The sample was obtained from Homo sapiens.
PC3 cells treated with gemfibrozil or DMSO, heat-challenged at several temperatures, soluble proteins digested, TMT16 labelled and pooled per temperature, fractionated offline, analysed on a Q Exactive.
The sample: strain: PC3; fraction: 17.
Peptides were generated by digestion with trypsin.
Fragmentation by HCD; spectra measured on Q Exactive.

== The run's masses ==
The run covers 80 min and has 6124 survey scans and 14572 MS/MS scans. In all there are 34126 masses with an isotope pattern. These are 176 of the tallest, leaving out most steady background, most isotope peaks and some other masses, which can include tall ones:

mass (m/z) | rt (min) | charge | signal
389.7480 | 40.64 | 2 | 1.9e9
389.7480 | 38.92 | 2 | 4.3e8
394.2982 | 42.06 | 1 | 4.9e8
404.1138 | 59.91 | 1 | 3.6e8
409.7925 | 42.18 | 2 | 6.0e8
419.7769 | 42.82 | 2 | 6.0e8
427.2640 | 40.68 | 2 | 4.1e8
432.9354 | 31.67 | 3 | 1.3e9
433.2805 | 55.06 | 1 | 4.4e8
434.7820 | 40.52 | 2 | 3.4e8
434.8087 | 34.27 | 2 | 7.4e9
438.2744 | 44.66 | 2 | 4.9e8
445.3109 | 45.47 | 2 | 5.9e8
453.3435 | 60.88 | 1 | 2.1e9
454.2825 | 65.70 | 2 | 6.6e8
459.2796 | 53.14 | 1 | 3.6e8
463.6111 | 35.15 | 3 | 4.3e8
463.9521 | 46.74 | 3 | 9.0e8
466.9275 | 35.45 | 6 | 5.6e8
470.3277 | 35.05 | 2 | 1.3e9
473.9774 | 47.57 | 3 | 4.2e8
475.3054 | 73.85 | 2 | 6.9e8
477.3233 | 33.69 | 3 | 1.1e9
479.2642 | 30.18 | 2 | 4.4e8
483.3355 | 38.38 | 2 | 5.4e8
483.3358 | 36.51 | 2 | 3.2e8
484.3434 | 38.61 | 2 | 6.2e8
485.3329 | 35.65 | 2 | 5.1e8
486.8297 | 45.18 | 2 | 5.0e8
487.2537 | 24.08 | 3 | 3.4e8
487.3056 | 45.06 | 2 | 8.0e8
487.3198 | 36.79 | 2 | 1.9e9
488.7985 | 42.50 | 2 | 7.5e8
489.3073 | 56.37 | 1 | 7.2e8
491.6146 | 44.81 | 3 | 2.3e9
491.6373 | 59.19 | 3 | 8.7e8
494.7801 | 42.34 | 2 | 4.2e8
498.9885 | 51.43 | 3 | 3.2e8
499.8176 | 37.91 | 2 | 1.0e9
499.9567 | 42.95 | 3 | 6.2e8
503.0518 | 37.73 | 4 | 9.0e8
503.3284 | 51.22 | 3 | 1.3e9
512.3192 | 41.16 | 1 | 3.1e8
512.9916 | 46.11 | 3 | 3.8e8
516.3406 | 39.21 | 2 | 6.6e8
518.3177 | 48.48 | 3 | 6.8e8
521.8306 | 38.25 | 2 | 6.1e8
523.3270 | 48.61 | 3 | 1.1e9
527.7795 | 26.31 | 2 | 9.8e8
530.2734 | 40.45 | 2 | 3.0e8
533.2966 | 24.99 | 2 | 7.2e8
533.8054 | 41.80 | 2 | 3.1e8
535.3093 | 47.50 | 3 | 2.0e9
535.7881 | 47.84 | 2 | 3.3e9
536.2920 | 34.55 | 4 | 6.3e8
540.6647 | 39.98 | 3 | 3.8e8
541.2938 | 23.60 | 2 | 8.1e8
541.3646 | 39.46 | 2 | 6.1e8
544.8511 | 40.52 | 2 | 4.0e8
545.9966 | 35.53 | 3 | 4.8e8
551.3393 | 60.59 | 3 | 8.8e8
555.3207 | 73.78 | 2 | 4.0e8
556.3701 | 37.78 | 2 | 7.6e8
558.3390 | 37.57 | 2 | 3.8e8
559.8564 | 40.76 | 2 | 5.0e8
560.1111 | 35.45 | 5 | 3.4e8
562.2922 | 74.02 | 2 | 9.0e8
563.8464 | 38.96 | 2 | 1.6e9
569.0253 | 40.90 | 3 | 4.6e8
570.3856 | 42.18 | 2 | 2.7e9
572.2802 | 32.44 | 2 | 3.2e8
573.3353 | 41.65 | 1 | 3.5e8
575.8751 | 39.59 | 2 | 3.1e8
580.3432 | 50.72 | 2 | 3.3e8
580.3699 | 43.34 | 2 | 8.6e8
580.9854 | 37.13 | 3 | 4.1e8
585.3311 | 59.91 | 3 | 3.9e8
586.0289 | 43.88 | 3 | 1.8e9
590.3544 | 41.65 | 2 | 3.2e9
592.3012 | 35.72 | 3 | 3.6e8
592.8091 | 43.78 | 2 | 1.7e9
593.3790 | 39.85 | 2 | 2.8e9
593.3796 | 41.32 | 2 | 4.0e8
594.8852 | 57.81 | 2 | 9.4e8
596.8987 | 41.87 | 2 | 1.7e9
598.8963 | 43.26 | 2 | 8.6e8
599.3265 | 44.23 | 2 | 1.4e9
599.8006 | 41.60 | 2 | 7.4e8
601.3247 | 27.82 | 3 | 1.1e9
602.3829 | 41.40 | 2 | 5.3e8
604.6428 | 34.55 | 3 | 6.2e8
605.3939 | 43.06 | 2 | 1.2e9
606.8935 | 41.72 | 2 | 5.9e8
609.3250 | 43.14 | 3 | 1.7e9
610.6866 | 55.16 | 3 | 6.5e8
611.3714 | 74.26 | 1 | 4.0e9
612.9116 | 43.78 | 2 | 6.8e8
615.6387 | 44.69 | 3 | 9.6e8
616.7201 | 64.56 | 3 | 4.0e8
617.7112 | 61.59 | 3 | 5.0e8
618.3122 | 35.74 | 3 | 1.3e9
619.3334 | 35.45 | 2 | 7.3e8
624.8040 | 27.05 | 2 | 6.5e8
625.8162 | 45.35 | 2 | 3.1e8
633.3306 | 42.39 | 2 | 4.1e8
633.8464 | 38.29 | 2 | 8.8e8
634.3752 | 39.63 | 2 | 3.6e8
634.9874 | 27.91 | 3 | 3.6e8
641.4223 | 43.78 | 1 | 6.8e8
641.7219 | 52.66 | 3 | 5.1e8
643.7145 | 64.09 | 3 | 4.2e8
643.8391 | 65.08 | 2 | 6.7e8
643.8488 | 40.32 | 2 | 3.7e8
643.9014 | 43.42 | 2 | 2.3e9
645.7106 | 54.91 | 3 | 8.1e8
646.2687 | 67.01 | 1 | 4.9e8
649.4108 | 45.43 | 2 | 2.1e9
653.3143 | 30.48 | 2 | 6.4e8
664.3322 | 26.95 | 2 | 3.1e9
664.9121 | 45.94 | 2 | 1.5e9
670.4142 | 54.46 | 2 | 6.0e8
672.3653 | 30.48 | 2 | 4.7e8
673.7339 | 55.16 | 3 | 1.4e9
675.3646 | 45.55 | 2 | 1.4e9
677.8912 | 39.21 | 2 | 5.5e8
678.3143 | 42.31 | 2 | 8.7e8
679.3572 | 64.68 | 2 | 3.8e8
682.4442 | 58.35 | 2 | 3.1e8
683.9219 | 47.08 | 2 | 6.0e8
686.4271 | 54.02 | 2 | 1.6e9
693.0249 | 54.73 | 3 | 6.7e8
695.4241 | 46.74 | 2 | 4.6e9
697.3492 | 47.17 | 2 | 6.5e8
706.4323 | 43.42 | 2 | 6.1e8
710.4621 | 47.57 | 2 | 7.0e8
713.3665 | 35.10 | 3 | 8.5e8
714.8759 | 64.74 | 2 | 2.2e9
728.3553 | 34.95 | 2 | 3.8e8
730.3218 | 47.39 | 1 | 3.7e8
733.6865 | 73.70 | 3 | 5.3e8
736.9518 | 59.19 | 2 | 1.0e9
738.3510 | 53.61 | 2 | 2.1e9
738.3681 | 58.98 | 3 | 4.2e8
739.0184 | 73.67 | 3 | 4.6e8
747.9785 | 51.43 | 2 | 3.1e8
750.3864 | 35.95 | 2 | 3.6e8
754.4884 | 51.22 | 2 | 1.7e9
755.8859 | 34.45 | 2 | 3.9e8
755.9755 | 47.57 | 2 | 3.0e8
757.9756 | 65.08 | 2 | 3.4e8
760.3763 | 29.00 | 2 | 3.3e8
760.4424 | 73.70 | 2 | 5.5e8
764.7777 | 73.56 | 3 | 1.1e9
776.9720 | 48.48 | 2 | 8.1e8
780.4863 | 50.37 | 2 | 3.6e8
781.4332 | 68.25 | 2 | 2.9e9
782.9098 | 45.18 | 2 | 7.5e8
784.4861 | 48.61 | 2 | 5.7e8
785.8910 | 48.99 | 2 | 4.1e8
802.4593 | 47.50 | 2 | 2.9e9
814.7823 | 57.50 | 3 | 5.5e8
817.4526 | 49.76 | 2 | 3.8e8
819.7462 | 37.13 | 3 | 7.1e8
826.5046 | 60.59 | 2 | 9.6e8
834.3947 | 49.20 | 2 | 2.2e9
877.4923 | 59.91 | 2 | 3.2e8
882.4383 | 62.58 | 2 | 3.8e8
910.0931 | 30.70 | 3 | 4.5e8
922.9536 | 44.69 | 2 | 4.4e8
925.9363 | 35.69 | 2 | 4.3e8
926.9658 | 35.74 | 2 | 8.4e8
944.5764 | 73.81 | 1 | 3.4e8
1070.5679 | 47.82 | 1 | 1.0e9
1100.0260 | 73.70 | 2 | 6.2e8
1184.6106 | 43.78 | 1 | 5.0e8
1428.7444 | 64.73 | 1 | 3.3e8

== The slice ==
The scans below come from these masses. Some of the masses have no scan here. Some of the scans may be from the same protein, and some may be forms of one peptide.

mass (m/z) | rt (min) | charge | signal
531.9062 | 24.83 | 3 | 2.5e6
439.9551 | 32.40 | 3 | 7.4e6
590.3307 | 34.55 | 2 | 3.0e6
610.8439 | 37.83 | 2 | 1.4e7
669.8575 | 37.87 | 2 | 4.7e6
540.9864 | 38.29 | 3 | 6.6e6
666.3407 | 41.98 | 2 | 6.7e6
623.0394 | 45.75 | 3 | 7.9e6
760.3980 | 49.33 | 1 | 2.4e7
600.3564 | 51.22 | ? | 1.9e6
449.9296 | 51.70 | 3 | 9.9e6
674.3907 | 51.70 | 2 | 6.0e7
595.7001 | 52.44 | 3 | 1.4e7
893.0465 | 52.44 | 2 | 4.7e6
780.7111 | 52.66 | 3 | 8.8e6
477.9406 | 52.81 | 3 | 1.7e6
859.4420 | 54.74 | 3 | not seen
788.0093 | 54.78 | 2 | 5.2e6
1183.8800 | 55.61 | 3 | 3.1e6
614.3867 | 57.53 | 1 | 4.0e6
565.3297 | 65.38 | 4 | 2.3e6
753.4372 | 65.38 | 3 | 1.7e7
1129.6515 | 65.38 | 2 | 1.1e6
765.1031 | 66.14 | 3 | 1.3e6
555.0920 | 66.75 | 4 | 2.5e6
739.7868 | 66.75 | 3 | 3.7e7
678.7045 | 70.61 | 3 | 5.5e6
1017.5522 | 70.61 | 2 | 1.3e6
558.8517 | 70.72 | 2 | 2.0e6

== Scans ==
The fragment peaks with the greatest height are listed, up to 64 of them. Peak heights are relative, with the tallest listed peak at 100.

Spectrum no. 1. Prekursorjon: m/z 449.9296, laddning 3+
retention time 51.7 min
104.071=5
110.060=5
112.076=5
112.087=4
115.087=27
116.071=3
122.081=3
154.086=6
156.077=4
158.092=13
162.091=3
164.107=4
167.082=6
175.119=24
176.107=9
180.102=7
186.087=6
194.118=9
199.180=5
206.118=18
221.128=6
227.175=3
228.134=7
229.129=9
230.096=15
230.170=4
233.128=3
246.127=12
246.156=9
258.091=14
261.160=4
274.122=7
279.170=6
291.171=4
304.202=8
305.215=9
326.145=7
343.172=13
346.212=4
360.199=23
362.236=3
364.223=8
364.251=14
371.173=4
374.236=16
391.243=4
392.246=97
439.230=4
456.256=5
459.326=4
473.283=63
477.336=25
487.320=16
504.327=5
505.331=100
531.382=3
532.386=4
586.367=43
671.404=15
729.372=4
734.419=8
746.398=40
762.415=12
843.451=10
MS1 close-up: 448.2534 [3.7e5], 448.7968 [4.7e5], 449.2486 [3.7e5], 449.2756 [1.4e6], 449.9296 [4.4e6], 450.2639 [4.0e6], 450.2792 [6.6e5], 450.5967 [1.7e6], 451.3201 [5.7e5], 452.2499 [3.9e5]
Putative IDs:
#1 (tmtpro)-SLPC(cam)ILNAR (almost certain)
Protein: L-lactate dehydrogenase B chain (LDHB, P07195)
Peak assignments: immonium R-NH3 112.09, y(1)-NH3+ 158.09, y(1)+ 175.12, int NA 186.09, int IL-CO 199.18, int IL 227.18, int LN 228.13, y(2)-NH3+ 229.13, int PC(cam)-CO 230.10, int C(cam)I-CO 246.13, y(2)+ 246.16, int PC(cam) 258.09, int C(cam)I 274.12, tag ion 305.22, y(3)-NH3+ 343.17, y(3)+ 360.20, a(1)+ 364.25, int LPC(cam) 371.17, b(1)+ 392.25, y(4)-NH3+ 456.26, y(4)+ 473.28, a(2)+ 477.34, b(2)-H2O+ 487.32, b(2)+ 505.33, y(5)+ 586.37, y(6)-NH3+ 729.37, a(4)+ 734.42, y(6)+ 746.40, b(4)+ 762.42, y(7)+ 843.45

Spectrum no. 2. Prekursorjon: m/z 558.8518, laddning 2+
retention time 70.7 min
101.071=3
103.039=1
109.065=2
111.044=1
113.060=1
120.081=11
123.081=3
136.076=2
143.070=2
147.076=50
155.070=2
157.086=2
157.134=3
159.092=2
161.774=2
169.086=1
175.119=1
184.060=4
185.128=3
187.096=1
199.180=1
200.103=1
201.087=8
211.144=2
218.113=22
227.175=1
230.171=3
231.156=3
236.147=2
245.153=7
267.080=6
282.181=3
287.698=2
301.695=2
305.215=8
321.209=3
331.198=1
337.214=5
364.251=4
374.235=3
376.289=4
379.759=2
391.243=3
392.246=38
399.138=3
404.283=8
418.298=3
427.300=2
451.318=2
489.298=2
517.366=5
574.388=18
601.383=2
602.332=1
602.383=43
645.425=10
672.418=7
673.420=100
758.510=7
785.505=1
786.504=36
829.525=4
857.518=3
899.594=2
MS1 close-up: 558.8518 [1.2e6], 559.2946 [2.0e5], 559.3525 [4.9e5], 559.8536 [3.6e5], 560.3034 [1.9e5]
Putative IDs:
#1 (tmtpro)-SPLALLAQ (almost certain)
Protein: Zinc finger protein 503 (ZNF503, Q96F45) (or a close relative)
Peak assignments: immonium Q 101.07, y(1)+ 147.08, int LA-CO 157.13, int LA 185.13, int LL-CO 199.18, y(2)-H2O+ 200.10, y(2)-NH3+ 201.09, int PL 211.14, y(2)+ 218.11, int LL 227.18, int PLA 282.18, tag ion 305.22, y(3)+ 331.20, a(1)+ 364.25, b(1)+ 392.25, b(2)+ 489.30, a(3)+ 574.39, b(3)+ 602.38, a(4)+ 645.43, b(4)+ 673.42, a(5)+ 758.51, b(5)+ 786.50, b(6)+ 899.59

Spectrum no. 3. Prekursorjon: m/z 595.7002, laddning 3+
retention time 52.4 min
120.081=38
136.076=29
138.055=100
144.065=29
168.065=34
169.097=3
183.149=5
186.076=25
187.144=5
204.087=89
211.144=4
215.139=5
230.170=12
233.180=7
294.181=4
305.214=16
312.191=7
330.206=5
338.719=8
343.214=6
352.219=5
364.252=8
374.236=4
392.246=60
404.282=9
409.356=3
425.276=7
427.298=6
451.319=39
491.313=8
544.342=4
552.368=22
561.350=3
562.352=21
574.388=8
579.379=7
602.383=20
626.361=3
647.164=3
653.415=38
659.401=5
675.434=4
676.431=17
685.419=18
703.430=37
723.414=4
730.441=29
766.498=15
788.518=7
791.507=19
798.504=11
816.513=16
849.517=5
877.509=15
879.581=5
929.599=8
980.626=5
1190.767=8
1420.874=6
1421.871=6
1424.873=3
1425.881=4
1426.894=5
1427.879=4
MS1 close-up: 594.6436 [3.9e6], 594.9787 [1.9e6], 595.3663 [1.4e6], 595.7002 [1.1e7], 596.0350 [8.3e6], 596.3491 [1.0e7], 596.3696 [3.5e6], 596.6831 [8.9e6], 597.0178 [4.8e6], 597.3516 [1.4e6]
Putative IDs:
#1 (tmtpro)-SPITIITTK(tmtpro) and O-linked sugar of composition HexNAc1 (+203.079 Da), position not fixed by the fragments (highly likely)
Protein: Host cell factor 1 (HCFC1, P51610)
Peak assignments: HexNAc fragment oxonium 138.06, HexNAc fragment oxonium 144.07, HexNAc-2H2O oxonium 168.07, int PI-CO 183.15, HexNAc-H2O oxonium 186.08, int IT-CO 187.14, HexNAc oxonium 204.09, int PI 211.14, int IT 215.14, int PIT-H2O 294.18, tag ion 305.21, int PIT 312.19, a(1)+ 364.25, b(1)+ 392.25, int PITI 425.28, y(1)+ 451.32, y(2)+ 552.37, a(3)+ 574.39, b(3)+ 602.38, y(3)+ 653.42, a(4)+ 675.43, b(4)-H2O+ 685.42, b(4)+ 703.43, y(4)+ 766.50, a(5)+ 788.52, Y0++ 791.51, b(5)-H2O+ 798.50, b(5)+ 816.51, y(5)+ 879.58, b(6)+ 929.60, y(6)+ 980.63, y(8)+ 1190.77

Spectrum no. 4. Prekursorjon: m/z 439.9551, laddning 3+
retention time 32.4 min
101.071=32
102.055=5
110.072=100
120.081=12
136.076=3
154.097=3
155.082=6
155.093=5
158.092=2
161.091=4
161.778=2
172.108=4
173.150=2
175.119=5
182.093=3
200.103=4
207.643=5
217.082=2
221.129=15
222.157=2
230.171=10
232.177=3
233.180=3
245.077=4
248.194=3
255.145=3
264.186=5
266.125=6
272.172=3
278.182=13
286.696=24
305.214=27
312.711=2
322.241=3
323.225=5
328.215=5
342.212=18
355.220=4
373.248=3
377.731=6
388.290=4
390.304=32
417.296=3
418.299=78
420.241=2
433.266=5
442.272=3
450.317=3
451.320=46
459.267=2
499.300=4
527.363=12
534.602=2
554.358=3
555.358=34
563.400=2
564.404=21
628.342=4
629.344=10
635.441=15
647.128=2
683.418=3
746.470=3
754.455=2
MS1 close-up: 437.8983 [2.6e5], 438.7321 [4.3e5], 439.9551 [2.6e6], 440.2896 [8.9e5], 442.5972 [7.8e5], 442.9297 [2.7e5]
Putative IDs:
#1 (tmtpro)-AHIGAIK(tmtpro) (less likely)
#2 (tmtpro)-AHLGALK(tmtpro) (less likely)
The sequence fits with Ile and with Leu.
Protein: Taste receptor type 2 member 40 (TAS2R40, P59535) (or a close relative), if the peptide is right
Peak assignments (first sequence): immonium H 110.07, tag ion 305.21, b(4)++ 342.21, b(5)++ 377.73, y(1)+ 451.32, y(2)+ 564.40, y(3)+ 635.44, b(4)+ 683.42, b(5)+ 754.46

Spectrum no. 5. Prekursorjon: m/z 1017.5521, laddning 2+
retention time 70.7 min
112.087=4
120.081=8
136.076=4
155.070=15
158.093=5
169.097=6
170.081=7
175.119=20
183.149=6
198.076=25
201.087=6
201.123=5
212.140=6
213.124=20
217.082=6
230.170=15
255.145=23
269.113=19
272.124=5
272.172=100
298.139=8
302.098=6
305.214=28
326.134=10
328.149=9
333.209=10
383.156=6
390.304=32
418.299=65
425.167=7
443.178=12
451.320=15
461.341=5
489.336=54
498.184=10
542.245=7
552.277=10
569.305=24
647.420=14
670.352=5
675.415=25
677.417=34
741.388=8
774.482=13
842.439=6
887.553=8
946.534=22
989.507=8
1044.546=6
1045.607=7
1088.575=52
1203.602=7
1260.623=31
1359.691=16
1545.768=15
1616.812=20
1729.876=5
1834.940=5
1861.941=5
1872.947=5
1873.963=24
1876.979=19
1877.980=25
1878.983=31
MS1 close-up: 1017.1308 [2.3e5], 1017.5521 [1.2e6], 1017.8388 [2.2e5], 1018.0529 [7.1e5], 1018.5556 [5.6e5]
Putative IDs:
#1 (tmtpro)-LAWVGDVFTATPAEPR (almost certain)
Protein: Protein PRRC2A (PRRC2A, P48634)
Peak assignments: immonium R-NH3 112.09, immonium F 120.08, y(1)-NH3+ 158.09, int PA 169.10, y(1)+ 175.12, int AE 201.09, y(2)-NH3+ 255.15, int VGD 272.12, y(2)+ 272.17, int PAE 298.14, tag ion 305.21, a(1)+ 390.30, b(1)+ 418.30, a(2)+ 461.34, b(2)+ 489.34, y(5)-NH3+ 552.28, y(5)+ 569.31, a(3)+ 647.42, y(6)+ 670.35, b(3)+ 675.42, y(7)+ 741.39, b(4)+ 774.48, y(8)+ 842.44, b(6)+ 946.53, y(9)+ 989.51, b(7)+ 1045.61, y(10)+ 1088.58, y(11)+ 1203.60, y(12)+ 1260.62, y(13)+ 1359.69, y(14)+ 1545.77, y(15)+ 1616.81

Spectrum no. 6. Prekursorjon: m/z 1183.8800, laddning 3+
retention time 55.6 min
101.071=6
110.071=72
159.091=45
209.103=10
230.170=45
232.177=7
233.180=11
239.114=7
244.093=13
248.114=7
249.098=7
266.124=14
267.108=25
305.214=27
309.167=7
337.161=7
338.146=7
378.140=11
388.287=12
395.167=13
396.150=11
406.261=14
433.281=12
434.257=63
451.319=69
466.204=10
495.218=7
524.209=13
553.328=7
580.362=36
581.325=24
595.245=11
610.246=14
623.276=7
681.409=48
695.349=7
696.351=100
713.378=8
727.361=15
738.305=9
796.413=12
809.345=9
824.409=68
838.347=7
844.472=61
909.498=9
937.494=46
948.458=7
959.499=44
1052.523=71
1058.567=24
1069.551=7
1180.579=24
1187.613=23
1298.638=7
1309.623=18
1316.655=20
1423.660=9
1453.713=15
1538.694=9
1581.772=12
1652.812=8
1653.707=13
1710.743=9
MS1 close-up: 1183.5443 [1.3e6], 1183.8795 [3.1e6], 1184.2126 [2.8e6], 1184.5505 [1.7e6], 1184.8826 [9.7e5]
Putative IDs:
#1 (tmtpro)-EFDQLDQENDDGWAGAHEEVDYTEK(tmtpro) selected as M+1 (almost certain)
Protein: Protein PRRC2A (PRRC2A, P48634)
Peak assignments: immonium Q 101.07, immonium H 110.07, immonium W 159.09, int AH 209.10, int HE-CO 239.11, int DQ 244.09, int HE-H2O 249.10, int GAH 266.12, int HE 267.11, tag ion 305.21, int AGAH 337.16, int AHE 338.15, int HEE-H2O 378.14, int GAHE 395.17, int HEE 396.15, a(1)+ 406.26, b(1)+ 434.26, y(1)+ 451.32, int HEEV 495.22, a(2)+ 553.33, y(2)+ 580.36, b(2)+ 581.33, y(3)+ 681.41, b(3)+ 696.35, y(9)++ 727.36, a(4)+ 796.41, b(4)+ 824.41, y(4)+ 844.47, a(5)+ 909.50, b(5)+ 937.49, y(14)++ 948.46, y(5)+ 959.50, b(6)+ 1052.52, y(6)+ 1058.57, b(7)+ 1180.58, y(7)+ 1187.61, y(8)-H2O+ 1298.64, b(8)+ 1309.62, y(8)+ 1316.66, b(9)+ 1423.66, y(9)+ 1453.71, b(10)+ 1538.69, y(11)+ 1581.77, y(12)+ 1652.81, b(11)+ 1653.71, b(12)+ 1710.74

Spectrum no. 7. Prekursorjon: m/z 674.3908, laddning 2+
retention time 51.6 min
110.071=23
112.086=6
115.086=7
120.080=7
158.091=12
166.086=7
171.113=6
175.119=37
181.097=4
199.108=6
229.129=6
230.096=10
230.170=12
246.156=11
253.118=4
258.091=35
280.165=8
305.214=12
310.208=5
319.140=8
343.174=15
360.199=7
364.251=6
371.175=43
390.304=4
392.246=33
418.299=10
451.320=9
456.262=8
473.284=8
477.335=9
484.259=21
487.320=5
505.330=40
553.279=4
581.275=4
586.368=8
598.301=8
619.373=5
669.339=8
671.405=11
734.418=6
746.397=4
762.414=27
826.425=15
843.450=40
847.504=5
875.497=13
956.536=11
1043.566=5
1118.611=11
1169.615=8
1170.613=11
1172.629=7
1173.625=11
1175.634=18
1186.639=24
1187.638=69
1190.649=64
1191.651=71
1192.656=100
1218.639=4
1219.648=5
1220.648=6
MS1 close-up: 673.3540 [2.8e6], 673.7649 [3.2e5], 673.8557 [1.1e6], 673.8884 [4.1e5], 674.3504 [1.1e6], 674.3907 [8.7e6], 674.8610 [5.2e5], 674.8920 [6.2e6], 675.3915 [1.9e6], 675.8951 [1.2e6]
The same neutral mass as scan 1, at another charge and at about the same time. Shared peaks include scan 1's b(4)+, y(1)+, y(2)+, y(3)+, y(4)+, y(5)+, y(6)+ and y(7)+.
Putative IDs:
#1 (tmtpro)-SLPC(cam)ILNAR (almost certain)
Protein: L-lactate dehydrogenase B chain (LDHB, P07195)
Peak assignments: immonium R-NH3 112.09, y(1)-NH3+ 158.09, y(1)+ 175.12, y(2)-NH3+ 229.13, y(2)+ 246.16, tag ion 305.21, y(3)-NH3+ 343.17, y(3)+ 360.20, a(1)+ 364.25, int LPC(cam) 371.18, b(1)+ 392.25, y(4)-NH3+ 456.26, y(4)+ 473.28, a(2)+ 477.34, int LPC(cam)I 484.26, b(2)-H2O+ 487.32, b(2)+ 505.33, y(5)+ 586.37, int PC(cam)ILN 598.30, int PC(cam)ILNA 669.34, a(4)+ 734.42, y(6)+ 746.40, b(4)+ 762.41, y(7)-NH3+ 826.43, y(7)+ 843.45, a(5)+ 847.50, b(5)+ 875.50, y(8)+ 956.54

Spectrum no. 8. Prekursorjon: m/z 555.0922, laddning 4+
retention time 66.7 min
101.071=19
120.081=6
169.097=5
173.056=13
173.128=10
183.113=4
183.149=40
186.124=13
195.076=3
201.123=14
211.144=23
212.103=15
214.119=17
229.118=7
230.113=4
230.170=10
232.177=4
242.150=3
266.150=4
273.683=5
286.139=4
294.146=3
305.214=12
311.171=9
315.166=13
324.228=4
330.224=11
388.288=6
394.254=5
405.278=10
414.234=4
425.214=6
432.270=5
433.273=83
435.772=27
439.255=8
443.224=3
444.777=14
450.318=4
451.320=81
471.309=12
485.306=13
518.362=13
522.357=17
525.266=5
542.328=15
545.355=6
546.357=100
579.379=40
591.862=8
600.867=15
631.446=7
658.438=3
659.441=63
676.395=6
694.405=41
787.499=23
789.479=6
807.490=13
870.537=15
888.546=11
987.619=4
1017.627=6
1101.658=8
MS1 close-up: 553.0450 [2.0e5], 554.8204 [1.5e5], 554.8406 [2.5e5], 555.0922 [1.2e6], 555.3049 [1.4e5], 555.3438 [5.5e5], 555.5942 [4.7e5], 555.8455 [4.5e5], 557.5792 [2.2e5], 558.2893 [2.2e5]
Putative IDs:
#1 (tmtpro)-QLLQTVNVPIIDGAK(tmtpro) (almost certain)
Protein: A-kinase anchor protein 12 (AKAP12, Q02952)
Peak assignments: immonium Q 101.07, int DG 173.06, int TV-CO 173.13, int TV-H2O 183.11, int PI-CO 183.15, int VN-CO 186.12, int TV 201.12, int PI 211.14, int QT-H2O 212.10, int VN 214.12, int ID 229.12, int QT 230.11, int LQ 242.15, int IDG 286.14, tag ion 305.21, int NVP 311.17, int TVN 315.17, int PII 324.23, a(1)+ 405.28, int TVNV 414.23, b(1)+ 433.27, int PIID 439.26, int QTVN 443.22, y(1)+ 451.32, a(2)+ 518.36, y(2)+ 522.36, b(2)+ 546.36, y(3)+ 579.38, a(3)+ 631.45, b(3)+ 659.44, y(4)-H2O+ 676.40, y(4)+ 694.41, b(4)+ 787.50, y(5)-H2O+ 789.48, y(5)+ 807.49, b(5)-H2O+ 870.54, b(5)+ 888.55, b(6)+ 987.62, y(7)+ 1017.63, b(7)+ 1101.66

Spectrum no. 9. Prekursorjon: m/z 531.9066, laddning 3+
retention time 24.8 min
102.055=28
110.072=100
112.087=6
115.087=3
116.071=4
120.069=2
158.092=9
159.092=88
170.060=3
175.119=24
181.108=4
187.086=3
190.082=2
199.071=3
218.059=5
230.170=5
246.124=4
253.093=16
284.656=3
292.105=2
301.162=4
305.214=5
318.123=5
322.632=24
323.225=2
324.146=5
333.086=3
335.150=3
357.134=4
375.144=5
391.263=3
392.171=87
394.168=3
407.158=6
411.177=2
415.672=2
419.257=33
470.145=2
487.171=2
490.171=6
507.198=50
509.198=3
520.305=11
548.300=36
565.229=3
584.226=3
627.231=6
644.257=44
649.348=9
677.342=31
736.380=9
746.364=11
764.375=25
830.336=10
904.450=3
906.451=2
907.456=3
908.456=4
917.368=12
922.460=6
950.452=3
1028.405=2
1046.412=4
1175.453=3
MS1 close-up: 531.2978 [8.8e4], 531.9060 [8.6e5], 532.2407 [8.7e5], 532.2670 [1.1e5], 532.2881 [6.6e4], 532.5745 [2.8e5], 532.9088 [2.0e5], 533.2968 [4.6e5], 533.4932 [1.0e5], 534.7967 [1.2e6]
Putative IDs:
#1 (tmtpro)-NEESWHDGC(cam)R (almost certain)
Protein: Cysteine-rich motor neuron 1 protein (CRIM1, Q9NZV1)
Peak assignments: immonium E 102.06, immonium H 110.07, immonium R-NH3 112.09, y(1)-NH3+ 158.09, immonium W 159.09, y(1)+ 175.12, int GC(cam) 218.06, int HD 253.09, tag ion 305.21, y(2)-NH3+ 318.12, y(5)++ 322.63, int WH 324.15, int DGC(cam) 333.09, y(2)+ 335.15, y(3)-NH3+ 375.14, a(1)+ 391.26, y(3)+ 392.17, y(6)-NH3++ 407.16, int SWH 411.18, y(6)++ 415.67, b(1)+ 419.26, int HDGC(cam) 470.15, y(4)-NH3+ 490.17, y(4)+ 507.20, a(2)+ 520.31, b(2)+ 548.30, y(5)-NH3+ 627.23, y(5)+ 644.26, a(3)+ 649.35, b(3)+ 677.34, a(4)+ 736.38, b(4)-H2O+ 746.36, b(4)+ 764.38, y(6)+ 830.34, y(7)+ 917.37, a(5)+ 922.46, b(5)+ 950.45, y(8)-H2O+ 1028.41, y(8)+ 1046.41, y(9)+ 1175.45

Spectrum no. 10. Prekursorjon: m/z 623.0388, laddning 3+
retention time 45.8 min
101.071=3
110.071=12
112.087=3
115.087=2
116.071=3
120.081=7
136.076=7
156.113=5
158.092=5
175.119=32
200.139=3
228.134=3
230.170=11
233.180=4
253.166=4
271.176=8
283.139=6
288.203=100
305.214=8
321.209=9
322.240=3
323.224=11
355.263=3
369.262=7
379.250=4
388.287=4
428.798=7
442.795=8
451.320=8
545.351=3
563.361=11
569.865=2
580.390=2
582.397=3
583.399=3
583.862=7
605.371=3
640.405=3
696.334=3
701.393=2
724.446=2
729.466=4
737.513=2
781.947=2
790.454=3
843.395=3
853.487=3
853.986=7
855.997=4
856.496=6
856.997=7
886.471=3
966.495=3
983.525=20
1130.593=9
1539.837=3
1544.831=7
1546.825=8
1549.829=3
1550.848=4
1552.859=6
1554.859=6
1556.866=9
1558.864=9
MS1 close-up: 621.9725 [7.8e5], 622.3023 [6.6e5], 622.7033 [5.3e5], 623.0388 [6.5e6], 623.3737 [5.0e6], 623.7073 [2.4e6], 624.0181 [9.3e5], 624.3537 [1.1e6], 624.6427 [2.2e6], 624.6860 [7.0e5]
Putative IDs: no reliable match

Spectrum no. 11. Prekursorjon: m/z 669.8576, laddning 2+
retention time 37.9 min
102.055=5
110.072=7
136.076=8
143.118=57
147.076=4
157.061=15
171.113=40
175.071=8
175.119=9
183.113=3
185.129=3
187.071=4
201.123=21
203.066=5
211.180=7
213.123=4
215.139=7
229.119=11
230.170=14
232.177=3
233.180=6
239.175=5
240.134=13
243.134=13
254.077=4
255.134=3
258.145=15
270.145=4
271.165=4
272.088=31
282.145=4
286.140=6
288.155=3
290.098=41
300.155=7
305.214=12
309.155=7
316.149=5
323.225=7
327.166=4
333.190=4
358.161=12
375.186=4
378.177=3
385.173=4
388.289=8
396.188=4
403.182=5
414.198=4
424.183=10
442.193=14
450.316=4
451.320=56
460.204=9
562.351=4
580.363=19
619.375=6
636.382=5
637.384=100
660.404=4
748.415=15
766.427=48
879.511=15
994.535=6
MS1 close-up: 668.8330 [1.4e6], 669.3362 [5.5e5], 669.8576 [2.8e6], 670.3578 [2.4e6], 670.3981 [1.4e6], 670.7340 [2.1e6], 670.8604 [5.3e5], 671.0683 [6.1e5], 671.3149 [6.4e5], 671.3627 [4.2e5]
Putative IDs:
#1 GLSSDLEGEK(tmtpro) (almost certain)
Protein: A-kinase anchor protein 12 (AKAP12, Q02952)
Peak assignments: immonium E 102.06, a(2)+ 143.12, int SS-CO 147.08, int SS-H2O 157.06, b(2)+ 171.11, int SS 175.07, int LS-H2O 183.11, int EG 187.07, int LS 201.12, int SD 203.07, int LE-CO 215.14, int DL 229.12, b(3)-H2O+ 240.13, int LE 243.13, b(3)+ 258.15, int LSS-H2O 270.15, int SSD-H2O 272.09, int LEG-H2O 282.15, int LSS 288.16, int SSD 290.10, int LEG 300.16, tag ion 305.21, int SDL 316.15, b(4)-H2O+ 327.17, int DLE 358.16, int LSSD 403.18, b(5)-H2O+ 442.19, y(1)+ 451.32, b(5)+ 460.20, y(2)-H2O+ 562.35, y(2)+ 580.36, y(3)-H2O+ 619.38, y(3)+ 637.38, y(4)-H2O+ 748.42, y(4)+ 766.43, y(5)+ 879.51, y(6)+ 994.54

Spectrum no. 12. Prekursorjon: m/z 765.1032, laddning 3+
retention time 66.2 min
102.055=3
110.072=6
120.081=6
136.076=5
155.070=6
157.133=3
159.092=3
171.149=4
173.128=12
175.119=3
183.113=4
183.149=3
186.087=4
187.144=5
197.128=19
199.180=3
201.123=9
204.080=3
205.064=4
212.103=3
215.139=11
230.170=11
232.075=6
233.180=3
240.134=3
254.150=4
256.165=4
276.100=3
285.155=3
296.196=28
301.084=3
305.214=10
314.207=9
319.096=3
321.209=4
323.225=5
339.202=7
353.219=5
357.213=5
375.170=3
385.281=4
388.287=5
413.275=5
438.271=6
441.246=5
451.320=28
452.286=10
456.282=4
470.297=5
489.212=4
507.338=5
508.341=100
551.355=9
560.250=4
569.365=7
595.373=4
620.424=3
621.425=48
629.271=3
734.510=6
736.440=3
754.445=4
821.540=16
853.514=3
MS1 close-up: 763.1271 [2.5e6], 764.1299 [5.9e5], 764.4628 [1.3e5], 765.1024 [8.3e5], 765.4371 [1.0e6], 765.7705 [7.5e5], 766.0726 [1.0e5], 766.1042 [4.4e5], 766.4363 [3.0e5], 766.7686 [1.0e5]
Putative IDs:
#1 ITVVGVGQVGM(ox)AC(cam)AISILGK(tmtpro) (almost certain)
Protein: L-lactate dehydrogenase B chain (LDHB, P07195)
Peak assignments: int TV-CO 173.13, int TV-H2O 183.11, int GQ 186.09, a(2)+ 187.14, b(2)-H2O+ 197.13, int TV 201.12, int AC(cam)-CO 204.08, int GM(ox) 205.06, b(2)+ 215.14, int AC(cam) 232.08, int VVG 256.17, int GM(ox)A 276.10, int VGQ 285.16, b(3)-H2O+ 296.20, tag ion 305.21, b(3)+ 314.21, int TVVG 357.21, int VGM(ox)A 375.17, a(4)+ 385.28, b(4)+ 413.28, y(1)+ 451.32, b(5)-H2O+ 452.29, b(5)+ 470.30, y(2)+ 508.34, b(6)-H2O+ 551.36, b(6)+ 569.37, y(3)+ 621.43, y(4)+ 734.51, b(8)-H2O+ 736.44, b(8)+ 754.45, y(5)+ 821.54, b(9)+ 853.51

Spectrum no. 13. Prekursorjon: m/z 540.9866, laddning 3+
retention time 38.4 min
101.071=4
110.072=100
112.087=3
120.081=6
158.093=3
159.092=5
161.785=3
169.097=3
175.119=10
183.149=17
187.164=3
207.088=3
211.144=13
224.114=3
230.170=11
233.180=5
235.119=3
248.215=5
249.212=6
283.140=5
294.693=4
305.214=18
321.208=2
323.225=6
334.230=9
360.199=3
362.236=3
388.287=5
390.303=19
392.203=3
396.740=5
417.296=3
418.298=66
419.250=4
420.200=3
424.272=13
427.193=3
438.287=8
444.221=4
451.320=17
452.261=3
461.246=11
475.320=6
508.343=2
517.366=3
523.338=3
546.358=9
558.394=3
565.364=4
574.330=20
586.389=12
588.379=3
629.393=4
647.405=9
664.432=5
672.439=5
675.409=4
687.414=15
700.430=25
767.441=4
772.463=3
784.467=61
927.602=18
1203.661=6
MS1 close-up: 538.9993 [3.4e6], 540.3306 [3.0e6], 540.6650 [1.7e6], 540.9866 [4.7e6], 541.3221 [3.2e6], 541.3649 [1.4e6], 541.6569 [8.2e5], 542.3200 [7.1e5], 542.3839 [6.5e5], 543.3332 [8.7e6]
Putative IDs:
#1 (tmtpro)-LPANHPLLTGQR (almost certain)
Protein: V-type proton ATPase catalytic subunit A (ATP6V1A, P38606)
Peak assignments: immonium Q 101.07, immonium H 110.07, immonium R-NH3 112.09, y(1)-NH3+ 158.09, int PA 169.10, y(1)+ 175.12, int PL-CO 183.15, int PL 211.14, int HP 235.12, int PAN 283.14, tag ion 305.21, y(3)+ 360.20, a(1)+ 390.30, b(1)+ 418.30, b(5)++ 419.25, int PANH 420.20, y(4)-NH3+ 444.22, y(8)-H2O++ 452.26, y(4)+ 461.25, a(3)+ 558.39, y(5)+ 574.33, b(3)+ 586.39, a(4)+ 672.44, y(6)+ 687.41, b(4)+ 700.43, y(7)-NH3+ 767.44, y(7)+ 784.47, y(11)+ 1203.66

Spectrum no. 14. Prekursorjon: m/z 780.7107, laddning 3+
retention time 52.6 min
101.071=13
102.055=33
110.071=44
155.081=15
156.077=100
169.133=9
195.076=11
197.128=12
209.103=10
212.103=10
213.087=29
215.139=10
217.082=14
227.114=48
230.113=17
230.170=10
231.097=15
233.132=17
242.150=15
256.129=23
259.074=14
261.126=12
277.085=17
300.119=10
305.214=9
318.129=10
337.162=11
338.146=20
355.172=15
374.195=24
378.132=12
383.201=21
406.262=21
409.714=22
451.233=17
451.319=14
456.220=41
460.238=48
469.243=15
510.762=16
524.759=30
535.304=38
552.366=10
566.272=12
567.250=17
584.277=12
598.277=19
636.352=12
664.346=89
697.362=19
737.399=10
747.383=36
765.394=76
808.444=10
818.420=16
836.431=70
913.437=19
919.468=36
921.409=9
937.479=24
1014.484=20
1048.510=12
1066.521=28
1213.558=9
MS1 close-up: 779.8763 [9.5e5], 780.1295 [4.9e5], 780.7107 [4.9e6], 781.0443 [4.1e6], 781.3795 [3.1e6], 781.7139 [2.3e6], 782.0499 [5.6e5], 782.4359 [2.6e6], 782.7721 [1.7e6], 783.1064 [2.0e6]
Putative IDs:
#1 (tmtpro)-TEETATEM(ox)LTSELQTQAH (almost certain)
Protein: A-kinase anchor protein 12 (AKAP12, Q02952)
Peak assignments: immonium Q 101.07, immonium E 102.06, immonium H 110.07, y(1)+ 156.08, int LT-H2O 197.13, y(2)-H2O+ 209.10, int QT-H2O 212.10, int ET-H2O 213.09, int LT 215.14, int SE 217.08, y(2)+ 227.11, int QT 230.11, int ET 231.10, int M(ox)L-CO 233.13, int LQ 242.15, int EM(ox)-H2O 259.07, int M(ox)L 261.13, int EM(ox) 277.09, int TSE-H2O 300.12, tag ion 305.21, int TSE 318.13, y(3)-H2O+ 337.16, y(3)-NH3+ 338.15, y(3)+ 355.17, int TEM(ox) 378.13, b(1)+ 406.26, y(4)+ 456.22, b(2)+ 535.30, y(5)-H2O+ 566.27, y(5)-NH3+ 567.25, y(5)+ 584.28, a(3)+ 636.35, b(3)+ 664.35, y(6)+ 697.36, a(4)+ 737.40, b(4)-H2O+ 747.38, b(4)+ 765.39, b(5)-H2O+ 818.42, b(5)+ 836.43, y(8)+ 913.44, b(6)-H2O+ 919.47, b(6)+ 937.48, y(9)+ 1014.48, b(7)-H2O+ 1048.51, b(7)+ 1066.52, b(8)+ 1213.56

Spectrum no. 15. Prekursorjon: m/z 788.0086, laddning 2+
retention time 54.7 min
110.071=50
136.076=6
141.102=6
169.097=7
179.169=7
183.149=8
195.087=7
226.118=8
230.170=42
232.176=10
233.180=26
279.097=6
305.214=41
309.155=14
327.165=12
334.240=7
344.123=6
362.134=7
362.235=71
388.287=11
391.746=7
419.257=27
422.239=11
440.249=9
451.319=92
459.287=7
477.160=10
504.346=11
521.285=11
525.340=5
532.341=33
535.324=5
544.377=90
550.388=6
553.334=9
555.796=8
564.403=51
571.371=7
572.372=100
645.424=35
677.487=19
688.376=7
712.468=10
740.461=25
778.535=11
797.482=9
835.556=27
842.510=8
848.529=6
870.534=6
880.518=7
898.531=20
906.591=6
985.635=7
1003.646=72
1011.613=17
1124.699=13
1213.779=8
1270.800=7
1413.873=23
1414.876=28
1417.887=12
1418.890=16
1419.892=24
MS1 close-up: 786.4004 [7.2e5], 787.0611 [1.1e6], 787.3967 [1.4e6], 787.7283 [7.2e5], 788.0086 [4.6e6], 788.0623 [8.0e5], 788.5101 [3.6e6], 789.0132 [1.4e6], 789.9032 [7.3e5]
Putative IDs:
#1 (tmtpro)-GPLPAGTILK(tmtpro) (almost certain)
Protein: Host cell factor 1 (HCFC1, P51610)
Peak assignments: int PA-CO 141.10, int PA 169.10, int PAG 226.12, tag ion 305.21, int PAGT 327.17, a(1)+ 334.24, b(1)+ 362.24, int PAGTI 440.25, y(1)+ 451.32, b(2)+ 459.29, a(3)+ 544.38, int PAGTIL 553.33, y(2)+ 564.40, b(3)+ 572.37, y(3)+ 677.49, a(5)+ 712.47, b(5)+ 740.46, y(4)+ 778.54, b(6)+ 797.48, y(5)+ 835.56, a(7)+ 870.53, b(7)-H2O+ 880.52, b(7)+ 898.53, y(6)+ 906.59, y(7)-H2O+ 985.64, y(7)+ 1003.65, b(8)+ 1011.61, b(9)+ 1124.70, y(9)+ 1213.78

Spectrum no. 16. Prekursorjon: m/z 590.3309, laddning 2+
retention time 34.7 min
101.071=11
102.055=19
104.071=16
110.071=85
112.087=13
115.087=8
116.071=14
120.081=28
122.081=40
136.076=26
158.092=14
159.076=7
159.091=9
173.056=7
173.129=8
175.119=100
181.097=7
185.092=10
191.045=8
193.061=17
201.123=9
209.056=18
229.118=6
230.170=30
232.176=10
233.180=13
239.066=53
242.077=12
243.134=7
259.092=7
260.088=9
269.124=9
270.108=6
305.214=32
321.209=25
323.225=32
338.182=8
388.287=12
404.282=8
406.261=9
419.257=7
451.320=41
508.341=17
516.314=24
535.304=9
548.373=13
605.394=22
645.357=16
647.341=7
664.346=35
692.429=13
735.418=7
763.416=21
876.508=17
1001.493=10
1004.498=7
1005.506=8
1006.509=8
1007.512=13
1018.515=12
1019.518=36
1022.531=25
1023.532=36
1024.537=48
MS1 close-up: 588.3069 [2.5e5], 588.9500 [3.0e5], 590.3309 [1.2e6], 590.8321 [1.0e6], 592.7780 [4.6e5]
Putative IDs:
#1 (tmtpro)-TEEVLER (almost certain)
Protein: A-kinase anchor protein 12 (AKAP12, Q02952)
Peak assignments: immonium E 102.06, immonium R-NH3 112.09, y(1)-NH3+ 158.09, y(1)+ 175.12, tag ion 305.21, b(1)+ 406.26, y(4)+ 516.31, b(2)+ 535.30, y(5)+ 645.36, b(3)+ 664.35, a(4)+ 735.42, b(4)+ 763.42, b(5)+ 876.51

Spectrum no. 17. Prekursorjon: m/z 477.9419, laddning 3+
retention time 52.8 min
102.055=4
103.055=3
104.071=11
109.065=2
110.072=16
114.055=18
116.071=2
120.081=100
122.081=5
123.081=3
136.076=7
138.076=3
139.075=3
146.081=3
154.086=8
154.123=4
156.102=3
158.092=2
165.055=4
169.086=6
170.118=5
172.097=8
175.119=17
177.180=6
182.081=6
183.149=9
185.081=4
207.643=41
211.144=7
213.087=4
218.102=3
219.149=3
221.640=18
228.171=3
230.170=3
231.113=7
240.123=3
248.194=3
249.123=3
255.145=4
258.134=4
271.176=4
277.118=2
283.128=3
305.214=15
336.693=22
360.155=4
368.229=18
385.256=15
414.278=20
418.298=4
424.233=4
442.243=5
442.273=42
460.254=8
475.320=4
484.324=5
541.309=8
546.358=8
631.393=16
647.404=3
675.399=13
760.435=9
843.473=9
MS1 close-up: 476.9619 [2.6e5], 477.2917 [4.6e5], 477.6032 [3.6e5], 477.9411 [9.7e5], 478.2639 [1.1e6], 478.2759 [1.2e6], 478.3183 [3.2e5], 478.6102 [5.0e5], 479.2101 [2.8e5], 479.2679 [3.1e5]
Putative IDs:
#1 (tmtpro)-HFT(-h2o)EFVPLR (highly likely)
Protein: V-type proton ATPase catalytic subunit A (ATP6V1A, P38606)
Peak assignments: immonium E 102.06, immonium H 110.07, immonium F 120.08, y(1)-NH3+ 158.09, y(1)+ 175.12, int PL-CO 183.15, int PL 211.14, int T(-h2o)E 213.09, b(1)++ 221.64, int FT(-h2o) 231.11, int EF-CO 249.12, y(2)-NH3+ 271.18, int EF 277.12, tag ion 305.21, b(3)++ 336.69, int FT(-h2o)E 360.16, y(3)-NH3+ 368.23, y(3)+ 385.26, a(1)+ 414.28, b(1)+ 442.27, y(4)+ 484.32, y(5)+ 631.39, y(6)+ 760.44, y(7)+ 843.47

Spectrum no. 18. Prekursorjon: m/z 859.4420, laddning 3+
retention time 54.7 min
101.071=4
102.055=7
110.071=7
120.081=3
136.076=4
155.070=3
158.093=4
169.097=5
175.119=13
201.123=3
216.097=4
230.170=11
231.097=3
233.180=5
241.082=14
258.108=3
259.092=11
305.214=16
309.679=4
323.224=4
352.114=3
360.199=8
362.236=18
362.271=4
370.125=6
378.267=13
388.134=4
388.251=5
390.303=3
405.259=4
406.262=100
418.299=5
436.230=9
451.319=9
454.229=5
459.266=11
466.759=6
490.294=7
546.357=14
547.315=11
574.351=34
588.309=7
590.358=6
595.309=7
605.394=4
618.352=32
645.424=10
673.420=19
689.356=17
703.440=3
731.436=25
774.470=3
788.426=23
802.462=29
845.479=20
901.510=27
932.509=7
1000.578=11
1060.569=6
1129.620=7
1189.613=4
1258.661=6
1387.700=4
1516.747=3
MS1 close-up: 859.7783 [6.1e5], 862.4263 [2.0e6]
Putative IDs:
#1 (tmtpro)-GQGALNSQEEEEVIVTEVGQR (almost certain)
Protein: A-kinase anchor protein 12 (AKAP12, Q02952)
Peak assignments: immonium Q 101.07, immonium E 102.06, y(1)-NH3+ 158.09, y(1)+ 175.12, tag ion 305.21, y(3)+ 360.20, b(1)+ 362.24, int EEE-H2O 370.13, int EEE 388.13, y(4)+ 459.27, b(2)+ 490.29, b(3)+ 547.32, y(5)+ 588.31, a(4)+ 590.36, b(4)+ 618.35, y(6)+ 689.36, a(5)+ 703.44, b(5)+ 731.44, y(7)+ 788.43, b(6)+ 845.48, y(8)+ 901.51, b(7)+ 932.51, y(9)+ 1000.58, b(8)+ 1060.57, y(10)+ 1129.62, b(9)+ 1189.61, y(11)+ 1258.66, y(12)+ 1387.70, y(13)+ 1516.75

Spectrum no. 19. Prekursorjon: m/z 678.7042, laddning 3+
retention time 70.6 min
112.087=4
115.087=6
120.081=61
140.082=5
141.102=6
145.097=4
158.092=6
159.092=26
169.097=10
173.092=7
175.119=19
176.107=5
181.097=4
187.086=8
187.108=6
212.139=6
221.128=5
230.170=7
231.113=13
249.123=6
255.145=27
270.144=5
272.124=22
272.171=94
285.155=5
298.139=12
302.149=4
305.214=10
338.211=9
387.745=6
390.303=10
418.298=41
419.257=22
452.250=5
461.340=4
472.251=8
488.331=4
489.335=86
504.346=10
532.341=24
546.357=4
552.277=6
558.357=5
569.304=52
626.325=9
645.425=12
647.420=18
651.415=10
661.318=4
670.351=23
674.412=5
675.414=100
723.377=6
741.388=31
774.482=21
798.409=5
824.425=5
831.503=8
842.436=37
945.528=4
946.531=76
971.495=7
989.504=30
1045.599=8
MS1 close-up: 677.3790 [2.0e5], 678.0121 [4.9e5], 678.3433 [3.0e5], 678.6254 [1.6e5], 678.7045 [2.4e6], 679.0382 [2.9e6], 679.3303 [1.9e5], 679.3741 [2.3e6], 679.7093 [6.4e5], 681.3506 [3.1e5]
Same neutral mass as scan 5, at another charge and at about the same time. Shared peaks include scan 5's b(7)+, y(1)+, y(2)+, y(5)+, y(6)+, y(7)+, y(8)+ and y(9)+.
Putative IDs:
#1 (tmtpro)-LAWVGDVFTATPAEPR (almost certain)
Protein: Protein PRRC2A (PRRC2A, P48634)
Peak assignments: immonium R-NH3 112.09, immonium F 120.08, int PA-CO 141.10, int TA-CO 145.10, y(1)-NH3+ 158.09, immonium W 159.09, int PA 169.10, int TA 173.09, y(1)+ 175.12, int FT-CO 221.13, int FT-H2O 231.11, int FT 249.12, y(2)-NH3+ 255.15, int ATP 270.14, int VGD 272.12, y(2)+ 272.17, y(5)++ 285.16, int PAE 298.14, tag ion 305.21, a(1)+ 390.30, b(1)+ 418.30, a(2)+ 461.34, y(4)+ 472.25, b(2)+ 489.34, y(5)-NH3+ 552.28, y(5)+ 569.30, a(3)+ 647.42, y(6)+ 670.35, b(3)+ 675.41, y(7)-H2O+ 723.38, y(7)+ 741.39, b(4)+ 774.48, y(8)-H2O+ 824.43, b(5)+ 831.50, y(8)+ 842.44, b(6)+ 946.53, y(9)-H2O+ 971.50, y(9)+ 989.50, b(7)+ 1045.60

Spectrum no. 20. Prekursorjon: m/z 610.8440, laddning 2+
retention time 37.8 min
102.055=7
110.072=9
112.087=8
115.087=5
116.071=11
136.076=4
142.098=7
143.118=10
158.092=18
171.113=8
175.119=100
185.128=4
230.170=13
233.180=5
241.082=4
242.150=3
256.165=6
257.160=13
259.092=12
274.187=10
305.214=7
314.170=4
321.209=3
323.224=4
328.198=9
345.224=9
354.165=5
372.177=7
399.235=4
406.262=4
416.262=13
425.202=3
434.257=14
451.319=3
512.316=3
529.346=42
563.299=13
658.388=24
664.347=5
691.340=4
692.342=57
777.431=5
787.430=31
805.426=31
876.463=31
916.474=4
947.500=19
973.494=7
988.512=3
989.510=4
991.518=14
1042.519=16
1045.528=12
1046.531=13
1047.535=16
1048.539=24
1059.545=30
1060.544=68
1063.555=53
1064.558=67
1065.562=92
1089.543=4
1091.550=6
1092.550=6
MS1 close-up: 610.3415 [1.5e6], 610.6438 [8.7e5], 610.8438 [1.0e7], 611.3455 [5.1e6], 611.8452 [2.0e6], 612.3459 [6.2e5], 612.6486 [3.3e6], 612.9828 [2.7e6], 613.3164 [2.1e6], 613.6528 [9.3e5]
Putative IDs:
#1 (tmtpro)-EEELAAVR (almost certain)
Protein: Multiple myeloma tumor-associated protein 2 (MMTAG2, Q9BU76)
Peak assignments: immonium E 102.06, immonium R-NH3 112.09, int AV-CO 143.12, y(1)-NH3+ 158.09, int AV 171.11, y(1)+ 175.12, int LA 185.13, int EE-H2O 241.08, int AAV 242.15, int LAA 256.17, y(2)-NH3+ 257.16, int EE 259.09, y(2)+ 274.19, tag ion 305.21, int ELA 314.17, y(3)-NH3+ 328.20, y(3)+ 345.22, int EEL-H2O 354.17, int EEL 372.18, y(4)-NH3+ 399.24, a(1)+ 406.26, y(4)+ 416.26, b(1)+ 434.26, y(5)-NH3+ 512.32, y(5)+ 529.35, b(2)+ 563.30, y(6)+ 658.39, a(3)+ 664.35, b(3)+ 692.34, a(4)+ 777.43, y(7)+ 787.43, b(4)+ 805.43, b(5)+ 876.46, b(6)+ 947.50

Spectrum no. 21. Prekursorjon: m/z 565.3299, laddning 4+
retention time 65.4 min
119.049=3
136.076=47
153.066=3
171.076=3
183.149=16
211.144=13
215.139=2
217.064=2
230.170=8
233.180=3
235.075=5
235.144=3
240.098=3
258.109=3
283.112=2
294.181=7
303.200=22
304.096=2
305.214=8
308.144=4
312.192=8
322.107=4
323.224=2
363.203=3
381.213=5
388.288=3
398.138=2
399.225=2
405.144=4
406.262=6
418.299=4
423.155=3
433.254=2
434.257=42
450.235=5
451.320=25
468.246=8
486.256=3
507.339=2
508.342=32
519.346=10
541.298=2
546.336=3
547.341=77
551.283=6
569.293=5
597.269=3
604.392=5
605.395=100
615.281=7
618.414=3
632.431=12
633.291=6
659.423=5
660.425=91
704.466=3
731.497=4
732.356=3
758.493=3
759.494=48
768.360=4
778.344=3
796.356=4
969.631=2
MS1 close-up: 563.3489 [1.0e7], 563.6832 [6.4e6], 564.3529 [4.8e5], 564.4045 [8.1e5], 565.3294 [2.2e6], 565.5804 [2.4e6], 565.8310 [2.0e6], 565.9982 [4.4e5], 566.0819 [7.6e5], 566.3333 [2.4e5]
Putative IDs:
#1 (tmtpro)-ELLVPLTSSM(ox)YVPGK(tmtpro) (almost certain)
Protein: Prefoldin subunit 5 (PFDN5, Q99471)
Peak assignments: immonium Y 136.08, int PL-CO 183.15, int PL 211.14, int LT 215.14, int SM(ox)-H2O 217.06, int SM(ox) 235.08, int PLT-H2O 294.18, y(3)++ 303.20, int SSM(ox)-H2O 304.10, tag ion 305.21, int PLT 312.19, int SSM(ox) 322.11, int SM(ox)Y 398.14, int PLTS 399.23, a(1)+ 406.26, int TSSM(ox) 423.16, b(1)+ 434.26, y(1)+ 451.32, int PLTSS 486.26, y(2)+ 508.34, a(2)+ 519.35, b(2)+ 547.34, y(3)+ 605.40, a(3)+ 632.43, int PLTSSM(ox) 633.29, b(3)+ 660.43, y(4)+ 704.47, a(4)+ 731.50, b(4)+ 759.49, b(6)+ 969.63

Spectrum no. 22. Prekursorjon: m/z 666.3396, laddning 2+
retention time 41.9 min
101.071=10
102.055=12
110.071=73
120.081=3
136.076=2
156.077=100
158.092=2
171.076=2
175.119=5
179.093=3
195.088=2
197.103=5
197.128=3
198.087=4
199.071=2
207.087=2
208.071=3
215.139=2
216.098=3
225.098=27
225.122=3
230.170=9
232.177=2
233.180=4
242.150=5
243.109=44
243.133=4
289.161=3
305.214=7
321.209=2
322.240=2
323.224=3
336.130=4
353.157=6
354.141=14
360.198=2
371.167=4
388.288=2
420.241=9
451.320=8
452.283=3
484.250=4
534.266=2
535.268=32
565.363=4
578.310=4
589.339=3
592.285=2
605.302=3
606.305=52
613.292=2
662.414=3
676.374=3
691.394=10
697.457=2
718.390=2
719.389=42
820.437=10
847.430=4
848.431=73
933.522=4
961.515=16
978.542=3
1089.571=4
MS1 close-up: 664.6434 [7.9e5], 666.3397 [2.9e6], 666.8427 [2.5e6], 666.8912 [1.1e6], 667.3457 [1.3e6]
Putative IDs:
#1 (tmtpro)-DDALELQSH (almost certain)
Protein: A-kinase anchor protein 12 (AKAP12, Q02952)
Peak assignments: immonium Q 101.07, immonium E 102.06, immonium H 110.07, y(1)+ 156.08, int QS-H2O 198.09, int LE-CO 215.14, int QS 216.10, y(2)-H2O+ 225.10, int LE-H2O 225.12, int LQ 242.15, y(2)+ 243.11, int LE 243.13, tag ion 305.21, y(3)-H2O+ 353.16, y(3)-NH3+ 354.14, y(3)+ 371.17, b(1)+ 420.24, y(4)+ 484.25, b(2)+ 535.27, a(3)+ 578.31, b(3)+ 606.31, y(5)+ 613.29, a(4)+ 691.39, b(4)+ 719.39, a(5)+ 820.44, b(5)+ 848.43, a(6)+ 933.52, b(6)+ 961.52, b(7)+ 1089.57

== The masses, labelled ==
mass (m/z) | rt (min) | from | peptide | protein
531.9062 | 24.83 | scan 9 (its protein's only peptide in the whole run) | (tmtpro)-NEESWHDGC(cam)R | CRIM1 (rests on one peptide)
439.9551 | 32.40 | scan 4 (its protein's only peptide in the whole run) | (tmtpro)-AHIGAIK(tmtpro) (only a guess) | TAS2R40 (or a close relative), if the peptide is right (rests on one peptide)
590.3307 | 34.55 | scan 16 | (tmtpro)-TEEVLER | AKAP12
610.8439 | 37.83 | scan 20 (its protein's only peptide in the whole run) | (tmtpro)-EEELAAVR | MMTAG2 (rests on one peptide)
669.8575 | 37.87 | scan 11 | GLSSDLEGEK(tmtpro) | AKAP12
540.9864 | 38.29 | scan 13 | (tmtpro)-LPANHPLLTGQR | ATP6V1A
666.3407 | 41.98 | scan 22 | (tmtpro)-DDALELQSH | AKAP12
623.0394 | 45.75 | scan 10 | unknown | -
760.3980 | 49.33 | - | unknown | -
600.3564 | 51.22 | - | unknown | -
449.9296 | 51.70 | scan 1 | (tmtpro)-SLPC(cam)ILNAR | LDHB
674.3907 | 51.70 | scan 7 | (tmtpro)-SLPC(cam)ILNAR | LDHB
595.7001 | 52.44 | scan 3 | (tmtpro)-SPITIITTK(tmtpro) with O-linked sugar of composition HexNAc1 (+203.079 Da) (unlocalised) | HCFC1
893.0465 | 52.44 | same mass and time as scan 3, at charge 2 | (tmtpro)-SPITIITTK(tmtpro) with O-linked sugar of composition HexNAc1 (+203.079 Da); the site is not settled | HCFC1
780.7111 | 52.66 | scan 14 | (tmtpro)-TEETATEM(ox)LTSELQTQAH | AKAP12
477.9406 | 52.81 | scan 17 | (tmtpro)-HFT(-h2o)EFVPLR | ATP6V1A
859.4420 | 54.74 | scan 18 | (tmtpro)-GQGALNSQEEEEVIVTEVGQR | AKAP12
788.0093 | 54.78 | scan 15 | (tmtpro)-GPLPAGTILK(tmtpro) | HCFC1
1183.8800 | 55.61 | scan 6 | (tmtpro)-EFDQLDQENDDGWAGAHEEVDYTEK(tmtpro) selected as M+1 | PRRC2A
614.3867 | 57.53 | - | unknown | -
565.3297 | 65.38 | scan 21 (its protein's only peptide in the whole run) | (tmtpro)-ELLVPLTSSM(ox)YVPGK(tmtpro) | PFDN5 (rests on one peptide)
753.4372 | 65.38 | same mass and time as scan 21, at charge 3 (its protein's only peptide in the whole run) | (tmtpro)-ELLVPLTSSM(ox)YVPGK(tmtpro) | PFDN5 (rests on one peptide)
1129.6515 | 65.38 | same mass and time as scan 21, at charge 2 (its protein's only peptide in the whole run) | (tmtpro)-ELLVPLTSSM(ox)YVPGK(tmtpro) | PFDN5 (rests on one peptide)
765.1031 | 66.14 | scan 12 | ITVVGVGQVGM(ox)AC(cam)AISILGK(tmtpro) | LDHB
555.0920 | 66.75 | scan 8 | (tmtpro)-QLLQTVNVPIIDGAK(tmtpro) | AKAP12
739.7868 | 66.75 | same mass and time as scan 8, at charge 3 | (tmtpro)-QLLQTVNVPIIDGAK(tmtpro) | AKAP12
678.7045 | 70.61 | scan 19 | (tmtpro)-LAWVGDVFTATPAEPR | PRRC2A
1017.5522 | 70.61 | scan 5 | (tmtpro)-LAWVGDVFTATPAEPR | PRRC2A
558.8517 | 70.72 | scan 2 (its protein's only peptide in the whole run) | (tmtpro)-SPLALLAQ | ZNF503 (or a close relative) (rests on one peptide)

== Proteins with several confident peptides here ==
- Scans 1, 7 and 12: 2 peptides of L-lactate dehydrogenase B chain (LDHB, P07195). These scans cover residues 24-43 and 291-299 of its 334 residues.
- Scans 3 and 15: 2 peptides of Host cell factor 1 (HCFC1, P51610). These scans cover residues 714-723 and 794-802 of its 2035 residues.
- Scans 5, 6 and 19: 2 peptides of Protein PRRC2A (PRRC2A, P48634). These scans cover residues 314-338 and 789-804 of its 2157 residues.
- Scans 8, 11, 14, 16, 18 and 22: 6 peptides of A-kinase anchor protein 12 (AKAP12, Q02952). These scans cover residues 90-110, 933-939, 1317-1325, 1373-1387, 1495-1504 and 1564-1581 of its 1782 residues.
- Scans 13 and 17: 2 peptides of V-type proton ATPase catalytic subunit A (ATP6V1A, P38606). These scans cover residues 221-232 and 468-476 of its 617 residues.